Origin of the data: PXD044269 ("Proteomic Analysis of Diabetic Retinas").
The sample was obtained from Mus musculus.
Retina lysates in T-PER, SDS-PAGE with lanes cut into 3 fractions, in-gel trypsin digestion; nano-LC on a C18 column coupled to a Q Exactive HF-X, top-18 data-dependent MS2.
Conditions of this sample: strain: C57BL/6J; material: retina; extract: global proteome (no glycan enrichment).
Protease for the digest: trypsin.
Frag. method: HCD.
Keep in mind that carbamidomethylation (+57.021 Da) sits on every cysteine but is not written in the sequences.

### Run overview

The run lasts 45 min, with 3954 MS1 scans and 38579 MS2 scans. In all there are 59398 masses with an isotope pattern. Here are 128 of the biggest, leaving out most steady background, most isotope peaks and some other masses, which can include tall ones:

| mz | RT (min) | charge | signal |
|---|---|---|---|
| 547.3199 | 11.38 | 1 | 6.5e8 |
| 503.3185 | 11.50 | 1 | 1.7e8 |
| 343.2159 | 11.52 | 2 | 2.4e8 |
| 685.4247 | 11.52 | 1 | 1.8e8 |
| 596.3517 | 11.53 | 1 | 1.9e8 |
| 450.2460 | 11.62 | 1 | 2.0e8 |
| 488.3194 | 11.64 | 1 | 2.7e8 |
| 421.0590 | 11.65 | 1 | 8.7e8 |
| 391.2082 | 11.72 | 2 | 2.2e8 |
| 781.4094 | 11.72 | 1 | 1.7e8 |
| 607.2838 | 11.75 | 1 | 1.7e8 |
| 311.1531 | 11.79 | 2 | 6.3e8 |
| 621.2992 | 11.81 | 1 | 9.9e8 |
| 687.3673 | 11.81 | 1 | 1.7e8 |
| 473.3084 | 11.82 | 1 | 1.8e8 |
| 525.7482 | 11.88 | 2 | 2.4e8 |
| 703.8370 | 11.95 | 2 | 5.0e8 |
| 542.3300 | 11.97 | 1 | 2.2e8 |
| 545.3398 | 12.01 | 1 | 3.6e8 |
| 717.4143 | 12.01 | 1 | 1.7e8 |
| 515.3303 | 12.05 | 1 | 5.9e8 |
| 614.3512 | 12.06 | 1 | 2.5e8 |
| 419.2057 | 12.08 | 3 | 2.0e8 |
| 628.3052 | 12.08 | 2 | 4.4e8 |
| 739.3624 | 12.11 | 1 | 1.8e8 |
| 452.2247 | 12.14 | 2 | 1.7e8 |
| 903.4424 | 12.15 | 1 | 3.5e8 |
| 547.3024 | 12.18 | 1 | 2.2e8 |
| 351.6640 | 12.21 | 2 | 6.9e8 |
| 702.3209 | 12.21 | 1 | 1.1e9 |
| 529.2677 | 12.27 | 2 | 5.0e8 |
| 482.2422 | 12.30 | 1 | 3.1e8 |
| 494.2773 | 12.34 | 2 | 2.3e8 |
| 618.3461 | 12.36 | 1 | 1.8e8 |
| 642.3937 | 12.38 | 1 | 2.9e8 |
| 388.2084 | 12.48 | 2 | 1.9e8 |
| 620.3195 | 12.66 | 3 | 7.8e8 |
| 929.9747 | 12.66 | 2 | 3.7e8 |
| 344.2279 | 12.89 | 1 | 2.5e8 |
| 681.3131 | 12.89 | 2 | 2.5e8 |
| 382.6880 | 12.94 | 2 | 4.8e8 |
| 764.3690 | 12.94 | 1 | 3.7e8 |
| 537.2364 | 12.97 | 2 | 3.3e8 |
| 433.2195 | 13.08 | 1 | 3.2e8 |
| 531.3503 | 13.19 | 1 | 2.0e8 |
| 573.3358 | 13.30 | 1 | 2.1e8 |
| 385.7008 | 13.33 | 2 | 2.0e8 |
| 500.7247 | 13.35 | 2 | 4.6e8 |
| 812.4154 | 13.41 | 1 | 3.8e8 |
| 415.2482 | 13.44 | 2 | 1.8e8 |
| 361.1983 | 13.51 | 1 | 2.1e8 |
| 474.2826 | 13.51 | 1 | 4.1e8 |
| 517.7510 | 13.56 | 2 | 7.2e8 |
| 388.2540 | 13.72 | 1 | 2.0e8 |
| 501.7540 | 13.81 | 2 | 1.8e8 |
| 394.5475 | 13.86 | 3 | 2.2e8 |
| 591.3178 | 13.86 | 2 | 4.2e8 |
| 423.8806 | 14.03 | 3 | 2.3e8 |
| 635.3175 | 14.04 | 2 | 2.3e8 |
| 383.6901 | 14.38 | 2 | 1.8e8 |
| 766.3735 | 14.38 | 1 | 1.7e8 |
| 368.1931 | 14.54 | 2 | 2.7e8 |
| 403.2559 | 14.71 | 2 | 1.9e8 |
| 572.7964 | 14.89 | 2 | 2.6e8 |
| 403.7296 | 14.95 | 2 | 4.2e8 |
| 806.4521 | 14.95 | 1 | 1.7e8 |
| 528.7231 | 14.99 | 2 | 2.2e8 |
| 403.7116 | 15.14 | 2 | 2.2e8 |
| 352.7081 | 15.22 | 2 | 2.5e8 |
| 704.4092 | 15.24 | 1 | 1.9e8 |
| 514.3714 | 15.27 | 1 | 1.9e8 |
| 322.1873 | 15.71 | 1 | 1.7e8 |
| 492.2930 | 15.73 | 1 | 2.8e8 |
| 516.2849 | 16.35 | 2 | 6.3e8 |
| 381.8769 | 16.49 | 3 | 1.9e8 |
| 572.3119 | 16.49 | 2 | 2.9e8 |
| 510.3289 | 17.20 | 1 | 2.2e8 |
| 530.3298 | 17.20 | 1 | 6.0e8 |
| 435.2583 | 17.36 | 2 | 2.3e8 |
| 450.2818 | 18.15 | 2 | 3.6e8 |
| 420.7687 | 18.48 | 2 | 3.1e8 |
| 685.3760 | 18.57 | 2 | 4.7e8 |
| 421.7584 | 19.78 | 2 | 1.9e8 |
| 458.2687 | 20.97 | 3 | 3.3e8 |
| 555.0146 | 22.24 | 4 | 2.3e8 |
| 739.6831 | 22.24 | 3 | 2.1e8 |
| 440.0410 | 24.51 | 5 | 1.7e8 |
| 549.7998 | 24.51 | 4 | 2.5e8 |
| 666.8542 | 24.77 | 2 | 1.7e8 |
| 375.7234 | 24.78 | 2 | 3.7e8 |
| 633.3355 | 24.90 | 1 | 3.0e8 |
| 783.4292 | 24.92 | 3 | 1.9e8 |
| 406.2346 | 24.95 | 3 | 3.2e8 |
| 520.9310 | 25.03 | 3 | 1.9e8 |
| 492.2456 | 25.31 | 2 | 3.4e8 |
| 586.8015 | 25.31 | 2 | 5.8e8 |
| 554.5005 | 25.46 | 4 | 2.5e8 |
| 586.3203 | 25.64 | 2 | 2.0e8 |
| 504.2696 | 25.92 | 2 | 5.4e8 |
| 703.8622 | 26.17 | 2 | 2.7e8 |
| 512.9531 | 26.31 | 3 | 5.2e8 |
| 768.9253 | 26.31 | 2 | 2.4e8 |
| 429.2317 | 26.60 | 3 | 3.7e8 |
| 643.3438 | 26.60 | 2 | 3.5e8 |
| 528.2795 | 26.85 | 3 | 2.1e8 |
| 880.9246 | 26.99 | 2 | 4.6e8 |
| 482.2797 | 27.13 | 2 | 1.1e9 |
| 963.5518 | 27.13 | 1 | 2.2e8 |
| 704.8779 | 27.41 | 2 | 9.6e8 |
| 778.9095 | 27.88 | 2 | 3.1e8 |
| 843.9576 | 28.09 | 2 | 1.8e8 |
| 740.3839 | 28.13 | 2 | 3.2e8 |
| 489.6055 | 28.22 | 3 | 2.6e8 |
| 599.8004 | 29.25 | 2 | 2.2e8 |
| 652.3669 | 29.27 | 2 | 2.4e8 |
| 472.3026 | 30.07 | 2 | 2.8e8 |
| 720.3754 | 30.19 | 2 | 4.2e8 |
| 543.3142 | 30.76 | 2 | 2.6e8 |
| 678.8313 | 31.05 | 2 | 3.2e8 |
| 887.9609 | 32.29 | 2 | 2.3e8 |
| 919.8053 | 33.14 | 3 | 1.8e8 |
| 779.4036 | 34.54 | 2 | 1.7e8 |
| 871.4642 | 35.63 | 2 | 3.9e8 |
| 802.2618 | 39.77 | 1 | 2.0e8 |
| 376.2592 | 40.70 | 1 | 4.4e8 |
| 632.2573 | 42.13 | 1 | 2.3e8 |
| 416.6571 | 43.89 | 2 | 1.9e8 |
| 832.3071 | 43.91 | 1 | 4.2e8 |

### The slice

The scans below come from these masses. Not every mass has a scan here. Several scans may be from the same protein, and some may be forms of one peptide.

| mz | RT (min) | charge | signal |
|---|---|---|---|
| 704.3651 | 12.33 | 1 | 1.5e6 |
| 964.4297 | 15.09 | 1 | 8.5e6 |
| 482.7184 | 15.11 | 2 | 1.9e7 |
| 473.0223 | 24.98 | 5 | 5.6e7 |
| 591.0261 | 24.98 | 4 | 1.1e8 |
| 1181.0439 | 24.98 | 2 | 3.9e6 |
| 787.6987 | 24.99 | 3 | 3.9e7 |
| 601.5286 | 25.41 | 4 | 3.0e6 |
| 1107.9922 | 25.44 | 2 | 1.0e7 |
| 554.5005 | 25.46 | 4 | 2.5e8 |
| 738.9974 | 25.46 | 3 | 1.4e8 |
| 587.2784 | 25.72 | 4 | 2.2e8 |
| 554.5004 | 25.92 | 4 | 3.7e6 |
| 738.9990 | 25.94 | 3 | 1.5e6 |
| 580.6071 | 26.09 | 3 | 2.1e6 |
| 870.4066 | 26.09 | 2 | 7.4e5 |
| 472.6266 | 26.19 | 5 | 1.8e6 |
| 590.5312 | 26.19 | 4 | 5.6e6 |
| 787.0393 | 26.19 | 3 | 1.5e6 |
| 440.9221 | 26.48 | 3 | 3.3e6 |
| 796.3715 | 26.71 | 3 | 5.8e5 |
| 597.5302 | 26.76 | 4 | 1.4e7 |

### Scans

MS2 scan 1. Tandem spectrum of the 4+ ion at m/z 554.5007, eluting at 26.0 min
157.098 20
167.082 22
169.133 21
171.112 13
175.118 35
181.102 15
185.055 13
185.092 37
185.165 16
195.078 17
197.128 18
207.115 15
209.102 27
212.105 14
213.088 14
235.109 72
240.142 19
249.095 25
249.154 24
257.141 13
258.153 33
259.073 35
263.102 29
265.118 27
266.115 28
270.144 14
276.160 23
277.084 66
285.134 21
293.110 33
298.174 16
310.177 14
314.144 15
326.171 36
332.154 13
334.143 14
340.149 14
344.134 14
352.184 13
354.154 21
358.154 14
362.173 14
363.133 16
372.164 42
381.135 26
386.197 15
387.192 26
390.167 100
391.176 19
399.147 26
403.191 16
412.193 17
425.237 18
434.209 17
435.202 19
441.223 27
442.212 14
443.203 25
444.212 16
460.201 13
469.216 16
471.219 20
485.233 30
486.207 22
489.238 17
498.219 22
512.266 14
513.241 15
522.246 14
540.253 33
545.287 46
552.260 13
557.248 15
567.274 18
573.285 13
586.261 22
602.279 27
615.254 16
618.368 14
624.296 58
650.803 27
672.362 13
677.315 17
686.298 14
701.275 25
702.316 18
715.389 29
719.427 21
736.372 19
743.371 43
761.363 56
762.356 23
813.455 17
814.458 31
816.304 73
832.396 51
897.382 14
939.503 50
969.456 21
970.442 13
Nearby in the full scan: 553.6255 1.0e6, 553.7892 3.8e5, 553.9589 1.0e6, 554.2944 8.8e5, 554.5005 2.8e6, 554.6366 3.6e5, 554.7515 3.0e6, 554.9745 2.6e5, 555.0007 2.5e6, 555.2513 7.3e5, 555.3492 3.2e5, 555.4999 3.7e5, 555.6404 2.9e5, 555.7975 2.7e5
Proposed peptide: M(ox)EIVD(-h2o)DDVPSFHAHGYQEK [0.40] / M(ox)EIVDD(-h2o)DVPSFHAHGYQEK [0.30] / M(ox)EIVDDD(-h2o)VPSFHAHGYQEK [0.20]
The fragments leave the site open.
Protein: Beta-crystallin B2 (Crybb2, P62696)
Peak identities (top candidate): 276.160 y2 | 567.274 y4 | 624.296 y5 | 761.363 y6 | 832.396 y7 | 969.456 y8 | 485.233 y8 2+ | 602.279 y10 2+ | 650.803 y11 2+ | 434.209 y11 3+ | 277.084 b2 | 390.167 b3 | 489.238 b4 | 586.261 b5 | 701.275 b6 | 816.304 b7 | 386.197 y3-H2O | 387.192 y3-NH3 | 213.088 b2-CH4SO | 259.073 b2-H2O | 326.171 b3-CH4SO | 372.164 b3-H2O | 425.237 b4-CH4SO | 471.219 b4-H2O | 897.382 b8-H2O | 249.095 a2 | 362.173 a3 | 310.177 int. IVD(-h2o) | 443.203 int. SFHA | 469.216 int. PSFH | 486.207 int. HGYQ | 540.253 int. PSFHA | 677.315 int. PSFHAH

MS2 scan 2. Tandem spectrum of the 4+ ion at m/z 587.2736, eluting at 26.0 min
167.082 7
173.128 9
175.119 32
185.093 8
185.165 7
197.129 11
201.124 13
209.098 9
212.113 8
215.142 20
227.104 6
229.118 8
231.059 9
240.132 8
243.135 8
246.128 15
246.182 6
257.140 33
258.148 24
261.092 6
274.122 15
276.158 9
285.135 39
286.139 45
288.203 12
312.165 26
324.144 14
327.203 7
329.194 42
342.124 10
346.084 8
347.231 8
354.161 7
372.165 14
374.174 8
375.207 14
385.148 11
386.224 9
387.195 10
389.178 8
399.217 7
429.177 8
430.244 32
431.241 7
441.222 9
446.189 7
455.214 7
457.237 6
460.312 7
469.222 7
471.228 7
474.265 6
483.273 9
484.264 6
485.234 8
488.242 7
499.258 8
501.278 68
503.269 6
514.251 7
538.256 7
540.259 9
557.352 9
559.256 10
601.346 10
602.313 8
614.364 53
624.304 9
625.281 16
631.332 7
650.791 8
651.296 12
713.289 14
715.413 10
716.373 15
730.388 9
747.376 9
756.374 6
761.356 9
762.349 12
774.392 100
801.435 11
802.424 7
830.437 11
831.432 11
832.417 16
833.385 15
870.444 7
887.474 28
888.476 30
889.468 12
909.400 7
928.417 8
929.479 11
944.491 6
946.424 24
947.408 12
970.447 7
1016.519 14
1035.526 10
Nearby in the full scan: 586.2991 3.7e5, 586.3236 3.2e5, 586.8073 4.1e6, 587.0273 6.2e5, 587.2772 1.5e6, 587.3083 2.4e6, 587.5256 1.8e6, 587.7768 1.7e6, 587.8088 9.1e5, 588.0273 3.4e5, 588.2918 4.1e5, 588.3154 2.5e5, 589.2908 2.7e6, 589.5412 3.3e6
Proposed peptide: KMEIVDDDVPSFHAHGYQ(deam)EK [0.95]
Protein: Beta-crystallin B2 (Crybb2, P62696)
Peak identities: 276.158 y2 | 625.281 y5 | 762.349 y6 | 833.385 y7 | 970.447 y8 | 324.144 y8 3+ | 559.256 y9 2+ | 651.296 y11 2+ | 389.178 b3 | 601.346 b5 | 716.373 b6 | 946.424 b8 | 258.148 y2-H2O | 387.195 y3-H2O | 372.165 b3-NH3 | 484.264 b4-H2O | 485.234 b4-NH3 | 928.417 b8-H2O | 514.251 b9-H2O 2+

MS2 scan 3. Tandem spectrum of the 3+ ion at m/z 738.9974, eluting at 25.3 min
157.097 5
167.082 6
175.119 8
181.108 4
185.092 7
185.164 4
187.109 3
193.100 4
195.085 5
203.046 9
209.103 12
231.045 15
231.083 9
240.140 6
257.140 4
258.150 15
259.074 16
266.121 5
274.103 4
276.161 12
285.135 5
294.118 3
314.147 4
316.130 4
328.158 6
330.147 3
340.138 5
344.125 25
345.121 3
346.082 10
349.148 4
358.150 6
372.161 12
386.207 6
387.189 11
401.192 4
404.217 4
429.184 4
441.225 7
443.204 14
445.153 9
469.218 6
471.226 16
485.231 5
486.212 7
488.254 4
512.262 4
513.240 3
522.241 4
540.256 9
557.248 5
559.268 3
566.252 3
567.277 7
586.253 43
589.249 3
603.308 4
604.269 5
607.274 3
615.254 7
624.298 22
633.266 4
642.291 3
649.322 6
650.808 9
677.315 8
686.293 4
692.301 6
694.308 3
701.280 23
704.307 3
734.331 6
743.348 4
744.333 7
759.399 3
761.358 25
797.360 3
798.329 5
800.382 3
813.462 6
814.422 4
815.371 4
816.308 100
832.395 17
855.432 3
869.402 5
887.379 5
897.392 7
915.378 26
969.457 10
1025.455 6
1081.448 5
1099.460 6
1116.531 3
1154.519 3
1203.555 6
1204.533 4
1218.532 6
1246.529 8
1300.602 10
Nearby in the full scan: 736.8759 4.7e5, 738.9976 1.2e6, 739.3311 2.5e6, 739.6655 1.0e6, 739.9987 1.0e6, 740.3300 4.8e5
Proposed peptide: M(ox)E(-h2o)IVDDDVPSFHAHGYQEK [0.90]
Protein: Beta-crystallin B2 (Crybb2, P62696)
Peak identities: 404.217 y3 | 567.277 y4 | 624.298 y5 | 761.358 y6 | 832.395 y7 | 969.457 y8 | 485.231 y8 2+ | 1116.531 y9 | 1203.555 y10 | 1300.602 y11 | 650.808 y11 2+ | 815.371 y14 2+ | 259.074 b2 | 372.161 b3 | 471.226 b4 | 586.253 b5 | 701.280 b6 | 816.308 b7 | 915.378 b8 | 1099.460 b10 | 1246.529 b11 | 692.301 b12 2+ | 386.207 y3-H2O | 387.189 y3-NH3 | 607.274 y5-NH3 | 743.348 y6-H2O | 744.333 y6-NH3 | 642.291 y11-NH3 2+ | 1081.448 b10-H2O | 897.392 b16-H2O 2+ | 231.083 a2 | 887.379 a8 | 1218.532 a11 | 157.097 int. PS-CO | 167.082 int. PS-H2O | 181.108 int. HA-CO | 185.092 int. PS | 209.103 int. HA | 257.140 int. FH-CO | 285.135 int. FH | 349.148 int. GYQ | 358.150 int. HGY | 443.204 int. SFHA | 445.153 int. VDDD | 469.218 int. PSFH | 486.212 int. HGYQ | 540.256 int. PSFHA | 677.315 int. PSFHAH

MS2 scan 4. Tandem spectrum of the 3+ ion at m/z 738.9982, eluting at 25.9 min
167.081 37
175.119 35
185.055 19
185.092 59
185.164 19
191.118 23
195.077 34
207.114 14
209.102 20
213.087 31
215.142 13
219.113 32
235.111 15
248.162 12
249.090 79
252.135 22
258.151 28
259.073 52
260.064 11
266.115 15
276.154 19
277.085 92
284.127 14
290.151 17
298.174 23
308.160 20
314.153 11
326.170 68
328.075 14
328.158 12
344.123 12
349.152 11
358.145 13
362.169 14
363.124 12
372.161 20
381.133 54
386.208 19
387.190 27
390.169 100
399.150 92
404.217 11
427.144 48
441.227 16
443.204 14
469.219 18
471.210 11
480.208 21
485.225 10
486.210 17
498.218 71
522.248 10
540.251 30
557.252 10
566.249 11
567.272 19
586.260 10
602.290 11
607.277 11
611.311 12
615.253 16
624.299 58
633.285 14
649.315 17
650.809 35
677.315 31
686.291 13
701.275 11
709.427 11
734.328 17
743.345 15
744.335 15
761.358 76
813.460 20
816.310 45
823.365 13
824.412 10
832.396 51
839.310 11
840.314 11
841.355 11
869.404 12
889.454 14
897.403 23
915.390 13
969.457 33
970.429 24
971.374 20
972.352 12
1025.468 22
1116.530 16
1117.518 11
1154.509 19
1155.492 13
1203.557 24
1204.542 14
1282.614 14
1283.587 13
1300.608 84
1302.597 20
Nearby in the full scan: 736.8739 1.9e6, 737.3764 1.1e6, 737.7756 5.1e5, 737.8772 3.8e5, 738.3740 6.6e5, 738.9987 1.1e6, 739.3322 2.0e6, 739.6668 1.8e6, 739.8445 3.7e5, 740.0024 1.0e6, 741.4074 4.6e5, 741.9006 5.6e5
Proposed peptide: M(ox)EIVD(-h2o)DDVPSFHAHGYQEK [0.45] / M(ox)EIVDD(-h2o)DVPSFHAHGYQEK [0.25] / M(ox)EIVDDD(-h2o)VPSFHAHGYQEK [0.15]
The fragments leave the site open.
Protein: Beta-crystallin B2 (Crybb2, P62696)
Peak identities (top candidate): 276.154 y2 | 404.217 y3 | 567.272 y4 | 624.299 y5 | 761.358 y6 | 832.396 y7 | 969.457 y8 | 485.225 y8 2+ | 1116.530 y9 | 1203.557 y10 | 602.290 y10 2+ | 1300.608 y11 | 650.809 y11 2+ | 277.085 b2 | 390.169 b3 | 586.260 b5 | 701.275 b6 | 816.310 b7 | 915.390 b8 | 970.429 b17 2+ | 386.208 y3-H2O | 387.190 y3-NH3 | 607.277 y5-NH3 | 743.345 y6-H2O | 744.335 y6-NH3 | 1282.614 y11-H2O | 1283.587 y11-NH3 | 1025.468 y18-H2O 2+ | 213.087 b2-CH4SO | 259.073 b2-H2O | 326.170 b3-CH4SO | 372.161 b3-H2O | 249.090 a2 | 362.169 a3 | 167.081 int. PS-H2O | 185.092 int. PS | 209.102 int. HA | 328.075 int. D(-h2o)DD | 349.152 int. GYQ | 427.144 int. VD(-h2o)DD | 443.204 int. SFHA | 469.219 int. PSFH | 486.210 int. HGYQ | 677.315 int. PSFHAH

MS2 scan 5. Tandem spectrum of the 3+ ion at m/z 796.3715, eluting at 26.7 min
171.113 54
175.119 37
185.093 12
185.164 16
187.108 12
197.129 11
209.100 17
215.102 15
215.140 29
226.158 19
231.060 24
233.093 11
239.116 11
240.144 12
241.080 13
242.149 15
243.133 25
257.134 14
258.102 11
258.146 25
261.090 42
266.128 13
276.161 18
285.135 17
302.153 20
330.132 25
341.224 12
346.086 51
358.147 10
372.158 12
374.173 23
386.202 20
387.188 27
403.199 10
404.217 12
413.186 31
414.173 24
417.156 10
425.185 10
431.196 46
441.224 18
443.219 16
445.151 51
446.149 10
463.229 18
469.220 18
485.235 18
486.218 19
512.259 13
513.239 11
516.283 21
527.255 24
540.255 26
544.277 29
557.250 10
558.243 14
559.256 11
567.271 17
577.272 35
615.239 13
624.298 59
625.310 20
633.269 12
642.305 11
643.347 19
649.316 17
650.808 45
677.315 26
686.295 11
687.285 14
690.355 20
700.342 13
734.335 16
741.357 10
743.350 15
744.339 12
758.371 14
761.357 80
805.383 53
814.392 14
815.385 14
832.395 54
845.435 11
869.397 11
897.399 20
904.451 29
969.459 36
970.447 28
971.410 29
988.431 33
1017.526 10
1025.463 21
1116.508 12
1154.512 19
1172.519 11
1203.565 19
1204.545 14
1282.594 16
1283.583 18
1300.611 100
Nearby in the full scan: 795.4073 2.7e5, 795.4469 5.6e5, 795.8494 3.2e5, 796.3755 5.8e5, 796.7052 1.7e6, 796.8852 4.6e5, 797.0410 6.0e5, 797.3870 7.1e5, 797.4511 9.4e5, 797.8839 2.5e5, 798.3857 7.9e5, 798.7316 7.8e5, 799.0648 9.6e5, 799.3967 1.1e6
Relative to scan 3, this peptide measures about 172.12 Da heavier. Recurring here: scan 3's y6, y7, y8, y8 2+, y9, y10, y11 and y11 2+. Moved by the same mass: scan 3's b2 to 431.196 (b3 here), b3 to 544.277 (b4 here), b4 to 643.347 (b5 here), b5 to 758.371 (b6 here), b7 to 988.431 (b8 here).
Proposed peptide: (ac)-KMEIVDDDVPSFHAHGYQEK [0.90]
Protein: Beta-crystallin B2 (Crybb2, P62696)
Peak identities: 276.161 y2 | 404.217 y3 | 567.271 y4 | 624.298 y5 | 761.357 y6 | 832.395 y7 | 969.459 y8 | 485.235 y8 2+ | 1116.508 y9 | 1203.565 y10 | 1300.611 y11 | 650.808 y11 2+ | 700.342 y12 2+ | 171.113 b1 | 302.153 b2 | 431.196 b3 | 544.277 b4 | 643.347 b5 | 758.371 b6 | 988.431 b8 | 258.146 y2-H2O | 386.202 y3-H2O | 387.188 y3-NH3 | 743.350 y6-H2O | 744.339 y6-NH3 | 814.392 y7-H2O | 1282.594 y11-H2O | 1283.583 y11-NH3 | 970.447 y17-NH3 2+ | 413.186 b3-H2O | 414.173 b3-NH3 | 527.255 b4-NH3 | 741.357 b6-NH3 | 971.410 b8-NH3 | 403.199 a3 | 516.283 a4 | 185.093 int. PS | 187.108 int. VD-CO | 197.129 int. VP | 215.102 int. VD | 215.140 int. EI-CO | 231.060 int. DD | 233.093 int. ME-CO | 243.133 int. EI | 261.090 int. ME | 285.135 int. FH | 330.132 int. VDD | 346.086 int. DDD | 374.173 int. MEI | 469.220 int. PSFH | 540.255 int. PSFHA | 677.315 int. PSFHAH

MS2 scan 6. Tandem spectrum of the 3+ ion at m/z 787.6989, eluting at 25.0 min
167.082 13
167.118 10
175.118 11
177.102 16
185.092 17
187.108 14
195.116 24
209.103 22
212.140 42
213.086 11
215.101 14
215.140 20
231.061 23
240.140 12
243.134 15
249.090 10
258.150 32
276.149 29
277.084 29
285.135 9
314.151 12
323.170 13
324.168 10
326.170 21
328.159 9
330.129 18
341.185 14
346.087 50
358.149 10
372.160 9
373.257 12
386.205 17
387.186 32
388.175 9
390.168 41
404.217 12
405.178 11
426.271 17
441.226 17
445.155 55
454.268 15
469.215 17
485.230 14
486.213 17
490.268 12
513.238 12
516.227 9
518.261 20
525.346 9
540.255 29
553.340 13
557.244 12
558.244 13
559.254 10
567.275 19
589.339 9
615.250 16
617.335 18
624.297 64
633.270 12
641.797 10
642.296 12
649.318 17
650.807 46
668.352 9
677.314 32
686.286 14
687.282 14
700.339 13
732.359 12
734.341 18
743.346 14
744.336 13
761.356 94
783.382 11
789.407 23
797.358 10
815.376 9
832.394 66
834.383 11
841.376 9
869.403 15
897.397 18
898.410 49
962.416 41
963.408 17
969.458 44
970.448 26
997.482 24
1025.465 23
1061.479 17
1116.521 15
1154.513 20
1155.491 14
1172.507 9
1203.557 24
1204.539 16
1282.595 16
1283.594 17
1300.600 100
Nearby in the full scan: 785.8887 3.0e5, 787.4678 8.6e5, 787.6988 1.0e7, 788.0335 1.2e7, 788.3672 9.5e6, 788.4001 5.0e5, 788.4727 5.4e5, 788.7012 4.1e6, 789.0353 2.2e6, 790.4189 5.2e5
Against scan 5, the neutral mass is about 26.02 Da lighter. Shared peaks include that scan's y7, y8, y8 2+, y9, y10, y11, y11 2+ and y12 2+. Moved by the same mass: scan 5's b3 to 405.178, b4 to 518.261, b5 to 617.335, b6 to 732.359, b8 to 962.416.
Proposed peptide: KM(ox)EIVDDDVPSFHAHGYQEK [0.99]
Protein: Beta-crystallin B2 (Crybb2, P62696)
Peak identities: 404.217 y3 | 567.275 y4 | 624.297 y5 | 761.356 y6 | 832.394 y7 | 969.458 y8 | 485.230 y8 2+ | 1116.521 y9 | 1203.557 y10 | 1300.600 y11 | 650.807 y11 2+ | 700.339 y12 2+ | 815.376 y14 2+ | 405.178 b3 | 518.261 b4 | 617.335 b5 | 732.359 b6 | 962.416 b8 | 1061.479 b9 | 869.403 b15 2+ | 258.150 y2-H2O | 386.205 y3-H2O | 387.186 y3-NH3 | 743.346 y6-H2O | 744.336 y6-NH3 | 1282.595 y11-H2O | 1283.594 y11-NH3 | 641.797 y11-H2O 2+ | 642.296 y11-NH3 2+ | 212.140 b2-CH4SO | 454.268 b4-CH4SO | 783.382 b7-CH4SO | 898.410 b8-CH4SO | 997.482 b9-CH4SO | 970.448 b17-H2O 2+ | 490.268 a4 | 589.339 a5 | 167.082 int. PS-H2O | 185.092 int. PS | 187.108 int. VD-CO | 209.103 int. HA | 215.101 int. VD | 215.140 int. EI-CO | 231.061 int. DD | 243.134 int. EI | 249.090 int. M(ox)E-CO | 277.084 int. M(ox)E | 285.135 int. FH | 330.129 int. VDD | 346.087 int. DDD | 358.149 int. HGY | 372.160 int. M(ox)EI-H2O | 390.168 int. M(ox)EI | 445.155 int. VDDD | 469.215 int. PSFH | 540.255 int. PSFHA | 677.314 int. PSFHAH

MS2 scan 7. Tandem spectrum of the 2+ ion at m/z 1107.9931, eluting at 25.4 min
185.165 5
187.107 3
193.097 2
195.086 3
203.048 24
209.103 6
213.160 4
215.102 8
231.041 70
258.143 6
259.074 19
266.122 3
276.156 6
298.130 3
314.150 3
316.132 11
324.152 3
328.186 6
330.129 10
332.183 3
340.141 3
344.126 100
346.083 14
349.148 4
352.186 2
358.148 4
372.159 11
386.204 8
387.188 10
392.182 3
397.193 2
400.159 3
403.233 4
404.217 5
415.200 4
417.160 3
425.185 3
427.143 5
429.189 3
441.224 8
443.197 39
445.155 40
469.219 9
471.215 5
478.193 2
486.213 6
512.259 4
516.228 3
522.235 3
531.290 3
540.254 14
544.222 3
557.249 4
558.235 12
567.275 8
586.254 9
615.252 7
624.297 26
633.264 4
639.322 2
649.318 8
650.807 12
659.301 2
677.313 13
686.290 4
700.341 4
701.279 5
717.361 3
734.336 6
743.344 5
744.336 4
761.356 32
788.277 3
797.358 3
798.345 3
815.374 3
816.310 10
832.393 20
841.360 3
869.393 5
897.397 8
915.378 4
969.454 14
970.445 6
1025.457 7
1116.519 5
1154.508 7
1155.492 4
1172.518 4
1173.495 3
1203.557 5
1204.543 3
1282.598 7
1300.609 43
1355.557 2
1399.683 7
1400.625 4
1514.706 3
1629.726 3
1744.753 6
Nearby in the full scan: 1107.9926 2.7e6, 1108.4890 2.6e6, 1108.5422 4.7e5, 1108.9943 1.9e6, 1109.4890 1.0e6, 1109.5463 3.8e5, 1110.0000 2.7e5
The same neutral mass as scan 3, at another charge and at about the same time. Recurring here: scan 3's y6, y7, y8, y9, y10, y11, y11 2+ and y14 2+.
Proposed peptide: M(ox)E(-h2o)IVDDDVPSFHAHGYQEK [0.90]
Protein: Beta-crystallin B2 (Crybb2, P62696)
Peak identities: 276.156 y2 | 404.217 y3 | 567.275 y4 | 624.297 y5 | 761.356 y6 | 832.393 y7 | 969.454 y8 | 1116.519 y9 | 1203.557 y10 | 1300.609 y11 | 650.807 y11 2+ | 1399.683 y12 | 700.341 y12 2+ | 1514.706 y13 | 1629.726 y14 | 815.374 y14 2+ | 1744.753 y15 | 259.074 b2 | 372.159 b3 | 586.254 b5 | 701.279 b6 | 816.310 b7 | 915.378 b8 | 258.143 y2-H2O | 386.204 y3-H2O | 387.188 y3-NH3 | 743.344 y6-H2O | 744.336 y6-NH3 | 1282.598 y11-H2O | 970.445 y17-NH3 2+ | 1025.457 y18-H2O 2+ | 266.122 int. AHG | 328.186 int. IVD | 330.129 int. VDD | 349.148 int. GYQ | 358.148 int. HGY | 429.189 int. AHGY | 445.155 int. VDDD | 469.219 int. PSFH | 478.193 int. GYQE | 486.213 int. HGYQ | 540.254 int. PSFHA | 677.313 int. PSFHAH

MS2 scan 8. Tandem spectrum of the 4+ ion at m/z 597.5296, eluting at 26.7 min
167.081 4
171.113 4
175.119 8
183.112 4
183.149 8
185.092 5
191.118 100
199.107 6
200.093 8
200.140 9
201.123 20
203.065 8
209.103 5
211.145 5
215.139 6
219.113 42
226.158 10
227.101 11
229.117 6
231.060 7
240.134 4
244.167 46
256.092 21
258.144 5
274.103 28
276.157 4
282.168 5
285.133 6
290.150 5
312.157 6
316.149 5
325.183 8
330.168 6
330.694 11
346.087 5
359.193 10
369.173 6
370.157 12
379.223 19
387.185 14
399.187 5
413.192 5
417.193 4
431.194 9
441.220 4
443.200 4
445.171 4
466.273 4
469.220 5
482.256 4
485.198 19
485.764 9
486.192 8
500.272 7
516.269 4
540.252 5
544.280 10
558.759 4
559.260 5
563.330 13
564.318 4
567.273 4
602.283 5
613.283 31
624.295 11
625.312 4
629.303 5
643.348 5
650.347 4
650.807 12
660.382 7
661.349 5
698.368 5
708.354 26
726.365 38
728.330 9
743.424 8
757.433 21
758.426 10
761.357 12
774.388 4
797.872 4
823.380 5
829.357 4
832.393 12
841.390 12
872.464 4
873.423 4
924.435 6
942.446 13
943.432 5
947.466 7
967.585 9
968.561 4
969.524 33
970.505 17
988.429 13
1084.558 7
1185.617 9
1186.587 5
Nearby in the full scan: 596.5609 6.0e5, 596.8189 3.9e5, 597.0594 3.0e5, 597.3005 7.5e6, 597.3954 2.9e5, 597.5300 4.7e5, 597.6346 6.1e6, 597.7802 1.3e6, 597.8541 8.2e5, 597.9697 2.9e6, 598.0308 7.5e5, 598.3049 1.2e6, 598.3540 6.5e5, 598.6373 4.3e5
Proposed peptide: (ac)-KMEIVDDDVPSFHAHGYQEK [0.35]
Protein: Beta-crystallin B2 (Crybb2, P62696), if the peptide is right
Peak identities: 276.157 y2 | 567.273 y4 | 624.295 y5 | 761.357 y6 | 832.393 y7 | 558.759 y9 2+ | 602.283 y10 2+ | 650.807 y11 2+ | 171.113 b1 | 431.194 b3 | 544.280 b4 | 643.348 b5 | 988.429 b8 | 258.144 y2-H2O | 387.185 y3-NH3 | 559.260 y9 2+ M+1

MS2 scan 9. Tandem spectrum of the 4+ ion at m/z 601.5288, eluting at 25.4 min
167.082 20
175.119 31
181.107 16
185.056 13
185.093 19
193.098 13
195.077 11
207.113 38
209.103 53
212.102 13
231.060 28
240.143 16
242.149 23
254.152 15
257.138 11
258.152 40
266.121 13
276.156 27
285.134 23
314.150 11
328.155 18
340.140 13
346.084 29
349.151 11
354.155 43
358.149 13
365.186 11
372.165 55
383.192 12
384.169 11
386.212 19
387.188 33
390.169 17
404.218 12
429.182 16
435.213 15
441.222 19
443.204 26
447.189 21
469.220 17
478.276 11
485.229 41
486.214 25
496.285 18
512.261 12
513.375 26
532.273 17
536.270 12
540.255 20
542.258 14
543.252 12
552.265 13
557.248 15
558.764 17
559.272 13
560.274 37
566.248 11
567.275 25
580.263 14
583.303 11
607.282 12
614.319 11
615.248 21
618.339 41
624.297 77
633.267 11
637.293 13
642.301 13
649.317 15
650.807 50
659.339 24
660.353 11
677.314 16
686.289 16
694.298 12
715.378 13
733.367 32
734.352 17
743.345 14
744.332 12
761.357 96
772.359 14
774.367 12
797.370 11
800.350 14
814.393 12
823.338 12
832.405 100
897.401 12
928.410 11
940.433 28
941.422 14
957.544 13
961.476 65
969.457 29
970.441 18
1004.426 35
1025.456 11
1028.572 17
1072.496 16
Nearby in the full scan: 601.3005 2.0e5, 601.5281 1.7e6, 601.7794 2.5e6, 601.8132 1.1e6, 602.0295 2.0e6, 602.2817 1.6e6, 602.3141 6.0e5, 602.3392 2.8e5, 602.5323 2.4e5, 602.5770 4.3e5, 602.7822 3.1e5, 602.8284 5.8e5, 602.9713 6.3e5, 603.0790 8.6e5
Compared with scan 5, the neutral mass is about 15.99 Da heavier. Recurring here: that scan's y3, y4, y5, y6, y7, y8, y8 2+ and y11 2+. Moved by the same mass: that scan's b3 to 447.189, b4 to 560.274, b5 to 659.339, b6 to 774.367, b8 to 1004.426.
Proposed peptide: (ac)-KM(ox)EIVDDDVPSFHAHGYQEK [0.80]
Protein: Beta-crystallin B2 (Crybb2, P62696), if the peptide is right
Peak identities: 276.156 y2 | 404.218 y3 | 567.275 y4 | 624.297 y5 | 761.357 y6 | 832.405 y7 | 969.457 y8 | 485.229 y8 2+ | 558.764 y9 2+ | 650.807 y11 2+ | 447.189 b3 | 560.274 b4 | 659.339 b5 | 774.367 b6 | 1004.426 b8 | 387.188 y3-NH3 | 607.282 y5-NH3 | 743.345 y6-H2O | 744.332 y6-NH3 | 814.393 y7-H2O | 642.301 y11-NH3 2+ | 970.441 y17-NH3 2+ | 254.152 b2-CH4SO | 383.192 b3-CH4SO | 429.182 b3-H2O | 542.258 b4-H2O | 543.252 b4-NH3 | 349.151 int. GYQ | 354.155 int. SFH-H2O | 358.149 int. HGY | 372.165 int. SFH | 390.169 int. M(ox)EI | 443.204 int. SFHA | 469.220 int. PSFH | 540.255 int. PSFHA | 677.314 int. PSFHAH

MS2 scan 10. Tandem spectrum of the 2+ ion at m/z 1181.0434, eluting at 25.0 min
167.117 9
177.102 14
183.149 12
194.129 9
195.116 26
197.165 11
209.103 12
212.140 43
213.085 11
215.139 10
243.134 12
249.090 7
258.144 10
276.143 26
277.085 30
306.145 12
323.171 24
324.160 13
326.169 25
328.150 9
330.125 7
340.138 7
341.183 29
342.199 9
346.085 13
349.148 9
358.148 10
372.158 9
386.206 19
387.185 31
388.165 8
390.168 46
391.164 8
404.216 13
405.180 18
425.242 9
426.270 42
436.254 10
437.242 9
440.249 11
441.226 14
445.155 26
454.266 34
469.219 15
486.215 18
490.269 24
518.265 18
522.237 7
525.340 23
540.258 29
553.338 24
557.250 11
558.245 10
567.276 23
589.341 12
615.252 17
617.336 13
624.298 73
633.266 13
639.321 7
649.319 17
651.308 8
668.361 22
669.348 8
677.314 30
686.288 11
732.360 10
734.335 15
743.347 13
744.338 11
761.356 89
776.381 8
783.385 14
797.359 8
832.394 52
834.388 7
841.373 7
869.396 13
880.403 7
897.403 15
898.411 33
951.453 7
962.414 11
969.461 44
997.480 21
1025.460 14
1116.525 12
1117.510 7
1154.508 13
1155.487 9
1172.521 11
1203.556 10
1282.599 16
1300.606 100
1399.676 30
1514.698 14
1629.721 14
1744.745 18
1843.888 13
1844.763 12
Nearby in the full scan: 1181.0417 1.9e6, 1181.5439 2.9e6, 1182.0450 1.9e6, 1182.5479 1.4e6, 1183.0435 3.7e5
The same neutral mass as scan 6, in a different charge state and at about the same time. The peaks in common include that scan's y4, y5, y6, y7, y8, y9, y10 and y11.
Proposed peptide: KM(ox)EIVDDDVPSFHAHGYQEK [0.99]
Protein: Beta-crystallin B2 (Crybb2, P62696)
Peak identities: 404.216 y3 | 567.276 y4 | 624.298 y5 | 761.356 y6 | 832.394 y7 | 969.461 y8 | 1116.525 y9 | 1203.556 y10 | 1300.606 y11 | 1399.676 y12 | 1514.698 y13 | 1629.721 y14 | 1744.745 y15 | 405.180 b3 | 518.265 b4 | 617.336 b5 | 732.360 b6 | 962.414 b8 | 869.396 b15 2+ | 258.144 y2-H2O | 386.206 y3-H2O | 387.185 y3-NH3 | 743.347 y6-H2O | 744.338 y6-NH3 | 951.453 y8-H2O | 1282.599 y11-H2O | 212.140 b2-CH4SO | 341.183 b3-CH4SO | 454.266 b4-CH4SO | 553.338 b5-CH4SO | 668.361 b6-CH4SO | 783.385 b7-CH4SO | 898.411 b8-CH4SO | 997.480 b9-CH4SO | 490.269 a4 | 589.341 a5 | 1172.521 prec-NH3 2+ | 342.199 int. EIV | 346.085 int. DDD | 349.148 int. GYQ | 358.148 int. HGY | 372.158 int. M(ox)EI-H2O | 390.168 int. M(ox)EI | 445.155 int. VDDD | 469.219 int. PSFH | 540.258 int. PSFHA | 677.314 int. PSFHAH

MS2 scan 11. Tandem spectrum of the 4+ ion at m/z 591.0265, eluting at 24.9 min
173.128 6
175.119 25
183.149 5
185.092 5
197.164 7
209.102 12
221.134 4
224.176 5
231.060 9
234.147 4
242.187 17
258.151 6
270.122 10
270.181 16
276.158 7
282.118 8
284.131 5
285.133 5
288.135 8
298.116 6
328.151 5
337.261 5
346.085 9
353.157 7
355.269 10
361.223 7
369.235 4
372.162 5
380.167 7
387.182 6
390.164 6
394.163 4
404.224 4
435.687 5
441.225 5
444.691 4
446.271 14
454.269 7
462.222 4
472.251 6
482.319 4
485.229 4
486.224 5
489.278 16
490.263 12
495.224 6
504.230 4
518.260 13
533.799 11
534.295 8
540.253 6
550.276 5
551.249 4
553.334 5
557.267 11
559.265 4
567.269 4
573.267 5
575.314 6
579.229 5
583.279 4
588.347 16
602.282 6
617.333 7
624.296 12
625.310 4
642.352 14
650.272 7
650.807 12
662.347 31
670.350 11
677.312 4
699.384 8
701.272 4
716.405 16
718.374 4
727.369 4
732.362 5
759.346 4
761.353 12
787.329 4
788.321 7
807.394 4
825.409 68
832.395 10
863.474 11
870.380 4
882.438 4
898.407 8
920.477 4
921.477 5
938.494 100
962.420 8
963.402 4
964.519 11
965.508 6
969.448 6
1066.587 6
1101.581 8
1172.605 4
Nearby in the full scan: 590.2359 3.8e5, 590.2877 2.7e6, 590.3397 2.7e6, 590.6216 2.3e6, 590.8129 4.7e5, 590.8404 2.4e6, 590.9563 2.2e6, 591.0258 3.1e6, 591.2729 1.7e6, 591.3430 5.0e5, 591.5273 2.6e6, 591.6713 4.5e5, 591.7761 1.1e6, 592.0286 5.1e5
Same neutral mass as scan 6, at another charge and at about the same time. Shared peaks include scan 6's b8, y4, y5, y6, y7, y8, y8 2+ and y11 2+.
Proposed peptide: KM(ox)EIVDDDVPSFHAHGYQEK [0.90]
Protein: Beta-crystallin B2 (Crybb2, P62696)
Peak identities: 276.158 y2 | 567.269 y4 | 624.296 y5 | 761.353 y6 | 832.395 y7 | 969.448 y8 | 485.229 y8 2+ | 602.282 y10 2+ | 650.807 y11 2+ | 518.260 b4 | 617.333 b5 | 732.362 b6 | 962.420 b8 | 387.182 y3-NH3 | 454.269 b4-CH4SO | 553.334 b5-CH4SO

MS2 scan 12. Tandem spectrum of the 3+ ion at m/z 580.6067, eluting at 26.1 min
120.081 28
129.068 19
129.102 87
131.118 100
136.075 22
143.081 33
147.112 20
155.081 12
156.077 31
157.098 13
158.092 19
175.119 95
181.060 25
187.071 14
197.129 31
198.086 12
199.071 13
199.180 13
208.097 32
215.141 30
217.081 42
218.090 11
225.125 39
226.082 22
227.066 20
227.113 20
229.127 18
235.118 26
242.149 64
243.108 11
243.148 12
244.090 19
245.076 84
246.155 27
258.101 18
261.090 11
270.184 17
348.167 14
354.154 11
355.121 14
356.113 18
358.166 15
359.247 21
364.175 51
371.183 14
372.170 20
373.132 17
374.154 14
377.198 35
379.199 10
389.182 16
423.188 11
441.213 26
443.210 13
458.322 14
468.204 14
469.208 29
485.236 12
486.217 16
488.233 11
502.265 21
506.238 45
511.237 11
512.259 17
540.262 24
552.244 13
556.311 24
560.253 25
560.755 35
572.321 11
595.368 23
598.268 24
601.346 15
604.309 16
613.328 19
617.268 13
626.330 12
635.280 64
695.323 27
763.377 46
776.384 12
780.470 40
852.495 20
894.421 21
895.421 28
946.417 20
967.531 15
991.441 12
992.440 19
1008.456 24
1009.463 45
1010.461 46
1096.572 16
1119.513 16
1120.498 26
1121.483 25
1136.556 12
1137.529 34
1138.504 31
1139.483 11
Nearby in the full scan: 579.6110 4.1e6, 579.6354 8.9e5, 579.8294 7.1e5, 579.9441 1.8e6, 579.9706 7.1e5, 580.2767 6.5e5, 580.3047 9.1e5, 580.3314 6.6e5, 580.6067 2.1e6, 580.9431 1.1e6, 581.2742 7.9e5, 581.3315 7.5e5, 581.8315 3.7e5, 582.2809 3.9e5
Against scan 2, the neutral mass is about 606.27 Da lighter. Recurring here: that scan's b3, b5 and b8. Moved by the same mass, divided by the ion's charge: that scan's y6 to 156.077 (y1 here), y7 to 227.113 (y2 here), y8 to 364.175 (y3 here), y11 2+ to 348.167 (y6 2+ here).
Proposed peptide: KMEIVDDDVPSFHAH [0.90]
Protein: Beta-crystallin B2 (Crybb2, P62696)
Peak identities: 156.077 y1 | 227.113 y2 | 364.175 y3 | 511.237 y4 | 598.268 y5 | 695.323 y6 | 348.167 y6 2+ | 1139.483 y10 | 389.182 b3 | 502.265 b4 | 601.346 b5 | 946.417 b8 | 776.384 y7-H2O | 1121.483 y10-H2O | 485.236 b4-NH3 | 120.081 immonium F

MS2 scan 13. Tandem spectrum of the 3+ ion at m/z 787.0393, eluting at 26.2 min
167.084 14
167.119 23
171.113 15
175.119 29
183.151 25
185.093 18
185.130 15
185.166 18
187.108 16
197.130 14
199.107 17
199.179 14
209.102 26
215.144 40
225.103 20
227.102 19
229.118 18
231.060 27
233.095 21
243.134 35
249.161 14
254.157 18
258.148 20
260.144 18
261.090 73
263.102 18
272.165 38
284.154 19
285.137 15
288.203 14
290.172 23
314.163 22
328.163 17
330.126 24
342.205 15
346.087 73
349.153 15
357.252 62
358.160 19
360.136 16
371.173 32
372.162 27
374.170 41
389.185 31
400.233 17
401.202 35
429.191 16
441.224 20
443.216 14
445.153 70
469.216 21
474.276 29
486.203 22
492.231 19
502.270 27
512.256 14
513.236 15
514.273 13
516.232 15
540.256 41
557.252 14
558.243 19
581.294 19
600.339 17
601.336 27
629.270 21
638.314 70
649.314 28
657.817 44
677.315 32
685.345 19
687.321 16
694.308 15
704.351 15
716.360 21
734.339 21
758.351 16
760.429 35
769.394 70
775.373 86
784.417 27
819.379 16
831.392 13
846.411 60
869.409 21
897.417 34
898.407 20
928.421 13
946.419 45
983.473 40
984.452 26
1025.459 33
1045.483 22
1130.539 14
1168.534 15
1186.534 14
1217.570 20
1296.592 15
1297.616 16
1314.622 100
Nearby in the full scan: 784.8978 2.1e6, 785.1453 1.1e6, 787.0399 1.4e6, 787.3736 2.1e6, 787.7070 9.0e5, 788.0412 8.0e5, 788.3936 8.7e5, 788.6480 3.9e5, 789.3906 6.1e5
Relative to scan 2, this peptide measures about 13.03 Da heavier. Recurring here: that scan's b3, b5, b6 and b8. Shifted by that mass, divided by the ion's charge: that scan's y5 to 638.314, y6 to 775.373, y7 to 846.411, y8 to 983.473, y11 2+ to 657.817.
Proposed peptide: KMEIVDDDVPSFHAHGYQE(me)K [0.90]
Protein: Beta-crystallin B2 (Crybb2, P62696)
Peak identities: 290.172 y2 | 581.294 y4 | 638.314 y5 | 775.373 y6 | 846.411 y7 | 983.473 y8 | 1130.539 y9 | 1217.570 y10 | 1314.622 y11 | 657.817 y11 2+ | 260.144 b2 | 389.185 b3 | 502.270 b4 | 601.336 b5 | 716.360 b6 | 831.392 b7 | 946.419 b8 | 1045.483 b9 | 401.202 y3-NH3 | 758.351 y6-NH3 | 371.173 b3-H2O | 372.162 b3-NH3 | 474.276 a4 | 342.205 int. EIV | 346.087 int. DDD | 349.153 int. GYQ | 429.191 int. AHGY | 443.216 int. IVDD | 469.216 int. PSFH | 540.256 int. PSFHA | 677.315 int. PSFHAH

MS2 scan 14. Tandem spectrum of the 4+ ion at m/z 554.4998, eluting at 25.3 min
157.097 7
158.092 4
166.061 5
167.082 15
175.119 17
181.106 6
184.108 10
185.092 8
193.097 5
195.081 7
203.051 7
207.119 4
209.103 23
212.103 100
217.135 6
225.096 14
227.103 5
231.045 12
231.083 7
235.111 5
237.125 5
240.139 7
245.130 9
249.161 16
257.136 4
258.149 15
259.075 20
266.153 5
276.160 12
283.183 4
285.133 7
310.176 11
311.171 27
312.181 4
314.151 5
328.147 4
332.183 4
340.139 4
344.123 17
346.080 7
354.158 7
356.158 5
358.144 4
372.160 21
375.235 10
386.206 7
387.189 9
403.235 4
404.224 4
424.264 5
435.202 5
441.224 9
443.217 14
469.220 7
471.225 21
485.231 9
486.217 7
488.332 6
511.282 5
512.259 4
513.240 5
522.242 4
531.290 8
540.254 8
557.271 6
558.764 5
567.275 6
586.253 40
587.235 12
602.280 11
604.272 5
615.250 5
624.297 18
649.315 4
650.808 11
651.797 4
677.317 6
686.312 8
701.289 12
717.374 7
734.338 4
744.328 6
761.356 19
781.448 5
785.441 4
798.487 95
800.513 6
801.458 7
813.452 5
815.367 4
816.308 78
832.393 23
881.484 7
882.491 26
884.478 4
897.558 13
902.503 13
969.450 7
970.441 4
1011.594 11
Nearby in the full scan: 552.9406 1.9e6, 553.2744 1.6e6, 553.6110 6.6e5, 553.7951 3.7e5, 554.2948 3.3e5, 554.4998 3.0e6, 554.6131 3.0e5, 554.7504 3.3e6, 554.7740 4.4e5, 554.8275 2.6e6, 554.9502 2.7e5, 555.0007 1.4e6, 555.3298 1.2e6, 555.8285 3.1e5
The same neutral mass as scan 3, at another charge and at about the same time. Shared peaks include that scan's y4, y5, y6, y7, y8, y8 2+, y11 2+ and y14 2+.
Proposed peptide: M(ox)E(-h2o)IVDDDVPSFHAHGYQEK [0.85]
Protein: Beta-crystallin B2 (Crybb2, P62696)
Peak identities: 567.275 y4 | 624.297 y5 | 761.356 y6 | 832.393 y7 | 969.450 y8 | 485.231 y8 2+ | 558.764 y9 2+ | 602.280 y10 2+ | 650.808 y11 2+ | 815.367 y14 2+ | 259.075 b2 | 372.160 b3 | 471.225 b4 | 586.253 b5 | 816.308 b7 | 386.206 y3-H2O | 387.189 y3-NH3 | 744.328 y6-NH3 | 970.441 y17-NH3 2+ | 231.083 a2 | 443.217 int. IVDD | 469.220 int. PSFH | 540.254 int. PSFHA | 677.317 int. PSFHAH

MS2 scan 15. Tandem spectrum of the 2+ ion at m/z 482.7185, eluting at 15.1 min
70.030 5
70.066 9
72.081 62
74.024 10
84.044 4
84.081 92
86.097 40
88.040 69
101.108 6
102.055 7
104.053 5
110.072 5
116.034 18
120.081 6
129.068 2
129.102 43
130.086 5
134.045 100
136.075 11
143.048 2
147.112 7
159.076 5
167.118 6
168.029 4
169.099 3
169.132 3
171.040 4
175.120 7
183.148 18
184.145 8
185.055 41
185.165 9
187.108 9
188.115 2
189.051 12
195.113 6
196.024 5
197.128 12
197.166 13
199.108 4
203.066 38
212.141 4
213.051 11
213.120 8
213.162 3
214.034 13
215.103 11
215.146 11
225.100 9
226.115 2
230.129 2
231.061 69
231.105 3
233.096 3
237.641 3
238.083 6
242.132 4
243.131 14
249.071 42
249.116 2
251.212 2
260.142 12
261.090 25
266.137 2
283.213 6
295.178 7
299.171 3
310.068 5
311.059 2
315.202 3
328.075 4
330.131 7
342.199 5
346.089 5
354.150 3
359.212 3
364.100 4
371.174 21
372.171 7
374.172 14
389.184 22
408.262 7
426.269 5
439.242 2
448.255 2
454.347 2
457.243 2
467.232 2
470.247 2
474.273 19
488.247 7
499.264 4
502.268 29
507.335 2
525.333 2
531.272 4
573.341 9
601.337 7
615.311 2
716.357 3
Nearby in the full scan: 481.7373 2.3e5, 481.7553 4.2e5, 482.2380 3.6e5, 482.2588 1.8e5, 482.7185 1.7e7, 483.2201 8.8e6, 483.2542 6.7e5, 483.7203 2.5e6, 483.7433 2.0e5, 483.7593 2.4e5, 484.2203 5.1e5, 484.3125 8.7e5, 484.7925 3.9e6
Against scan 12, the neutral mass is about 775.38 Da lighter. Shared peaks include scan 12's b3, b4 and b5. Shifted by that mass: that scan's y10 to 364.100 (y3 here).
Proposed peptide: KMEIVDDD [0.98]
Protein: Beta-crystallin B2 (Crybb2, P62696) (or a close relative)
Peak identities: 134.045 y1 | 249.071 y2 | 364.100 y3 | 260.142 b2 | 389.184 b3 | 502.268 b4 | 601.337 b5 | 716.357 b6 | 116.034 y1-H2O | 231.061 y2-H2O | 346.089 y3-H2O | 242.132 b2-H2O | 371.174 b3-H2O | 101.108 a1 | 474.273 a4 | 573.341 a5 | 330.131 int. VDD | 342.199 int. EIV | 374.172 int. MEI | 72.081 immonium V | 84.044 immonium E-H2O | 84.081 immonium K-NH3 | 86.097 immonium L/I | 88.040 immonium D | 102.055 immonium E | 104.053 immonium M

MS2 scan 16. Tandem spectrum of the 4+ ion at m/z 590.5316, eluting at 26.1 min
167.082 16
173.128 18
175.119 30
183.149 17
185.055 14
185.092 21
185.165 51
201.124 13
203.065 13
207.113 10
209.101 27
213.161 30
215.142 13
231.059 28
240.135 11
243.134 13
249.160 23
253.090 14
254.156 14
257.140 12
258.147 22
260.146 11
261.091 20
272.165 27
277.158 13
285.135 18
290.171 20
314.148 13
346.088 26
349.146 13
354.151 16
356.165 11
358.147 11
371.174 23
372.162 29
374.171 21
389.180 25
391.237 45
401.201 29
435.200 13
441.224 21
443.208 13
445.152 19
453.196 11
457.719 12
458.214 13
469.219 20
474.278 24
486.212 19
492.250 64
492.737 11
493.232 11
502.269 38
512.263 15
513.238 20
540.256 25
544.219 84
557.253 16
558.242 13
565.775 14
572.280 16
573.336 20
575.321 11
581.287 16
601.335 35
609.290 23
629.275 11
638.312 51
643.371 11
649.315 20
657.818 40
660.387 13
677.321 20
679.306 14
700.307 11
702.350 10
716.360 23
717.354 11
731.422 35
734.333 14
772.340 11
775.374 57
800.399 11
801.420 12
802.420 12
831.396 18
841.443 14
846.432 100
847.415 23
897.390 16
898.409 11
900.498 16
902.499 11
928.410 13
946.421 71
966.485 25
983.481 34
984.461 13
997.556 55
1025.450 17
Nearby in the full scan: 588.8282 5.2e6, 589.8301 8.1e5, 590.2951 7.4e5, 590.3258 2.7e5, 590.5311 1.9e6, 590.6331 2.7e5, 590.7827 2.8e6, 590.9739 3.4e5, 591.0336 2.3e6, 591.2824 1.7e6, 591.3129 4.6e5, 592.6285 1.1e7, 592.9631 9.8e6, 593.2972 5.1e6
The same neutral mass as scan 13, in a different charge state and at about the same time. Recurring here: that scan's b7, b8, y2, y4, y5, y6, y8 and y11 2+.
Proposed peptide: KMEIVDDDVPSFHAHGYQE(me)K [0.90]
Protein: Beta-crystallin B2 (Crybb2, P62696)
Peak identities: 290.171 y2 | 581.287 y4 | 638.312 y5 | 775.374 y6 | 983.481 y8 | 565.775 y9 2+ | 609.290 y10 2+ | 657.818 y11 2+ | 260.146 b2 | 389.180 b3 | 502.269 b4 | 601.335 b5 | 716.360 b6 | 831.396 b7 | 946.421 b8 | 272.165 y2-H2O | 401.201 y3-NH3 | 557.253 y9-NH3 2+ | 371.174 b3-H2O | 372.162 b3-NH3 | 928.410 b8-H2O | 474.278 a4 | 346.088 int. DDD | 469.219 int. PSFH | 486.212 int. HGYQ | 493.232 int. FHAH | 540.256 int. PSFHA | 677.321 int. PSFHAH

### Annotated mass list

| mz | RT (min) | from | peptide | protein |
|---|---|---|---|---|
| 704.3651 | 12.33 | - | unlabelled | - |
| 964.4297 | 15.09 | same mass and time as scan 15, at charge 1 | KMEIVDDD | Crybb2 (or a close relative) |
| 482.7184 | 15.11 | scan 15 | KMEIVDDD | Crybb2 (or a close relative) |
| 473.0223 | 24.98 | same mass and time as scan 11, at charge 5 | KM(ox)EIVDDDVPSFHAHGYQEK | Crybb2 |
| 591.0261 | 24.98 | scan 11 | KM(ox)EIVDDDVPSFHAHGYQEK | Crybb2 |
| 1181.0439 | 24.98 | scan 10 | KM(ox)EIVDDDVPSFHAHGYQEK | Crybb2 |
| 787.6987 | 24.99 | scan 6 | KM(ox)EIVDDDVPSFHAHGYQEK | Crybb2 |
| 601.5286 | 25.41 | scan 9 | (ac)-KM(ox)EIVDDDVPSFHAHGYQEK (uncertain) | Crybb2, if the peptide is right |
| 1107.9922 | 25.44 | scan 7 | M(ox)E(-h2o)IVDDDVPSFHAHGYQEK | Crybb2 |
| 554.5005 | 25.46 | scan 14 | M(ox)E(-h2o)IVDDDVPSFHAHGYQEK | Crybb2 |
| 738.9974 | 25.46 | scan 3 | M(ox)E(-h2o)IVDDDVPSFHAHGYQEK | Crybb2 |
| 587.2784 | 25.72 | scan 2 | KMEIVDDDVPSFHAHGYQ(deam)EK | Crybb2 |
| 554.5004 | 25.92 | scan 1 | M(ox)EIVD(-h2o)DDVPSFHAHGYQEK (site uncertain) | Crybb2 |
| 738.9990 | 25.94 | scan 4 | M(ox)EIVD(-h2o)DDVPSFHAHGYQEK (site uncertain) | Crybb2 |
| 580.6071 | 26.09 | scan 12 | KMEIVDDDVPSFHAH | Crybb2 |
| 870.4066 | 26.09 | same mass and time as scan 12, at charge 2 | KMEIVDDDVPSFHAH | Crybb2 |
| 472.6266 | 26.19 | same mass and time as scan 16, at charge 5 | KMEIVDDDVPSFHAHGYQE(me)K | Crybb2 |
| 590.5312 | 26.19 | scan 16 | KMEIVDDDVPSFHAHGYQE(me)K | Crybb2 |
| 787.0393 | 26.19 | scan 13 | KMEIVDDDVPSFHAHGYQE(me)K | Crybb2 |
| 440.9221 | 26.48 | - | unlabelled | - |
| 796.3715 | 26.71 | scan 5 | (ac)-KMEIVDDDVPSFHAHGYQEK | Crybb2 |
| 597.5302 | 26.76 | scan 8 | (ac)-KMEIVDDDVPSFHAHGYQEK (only a guess) | Crybb2, if the peptide is right |

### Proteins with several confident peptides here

- Scans 1, 2, 3, 4, 5, 6, 7, 10, 11, 12, 13, 14, 15 and 16: 4 peptides of Beta-crystallin B2 (Crybb2, P62696). These scans cover residues 121-140 of its 205 residues. 1 of the peptides could also come from a close relative. Scans 8 and 9 may belong here too.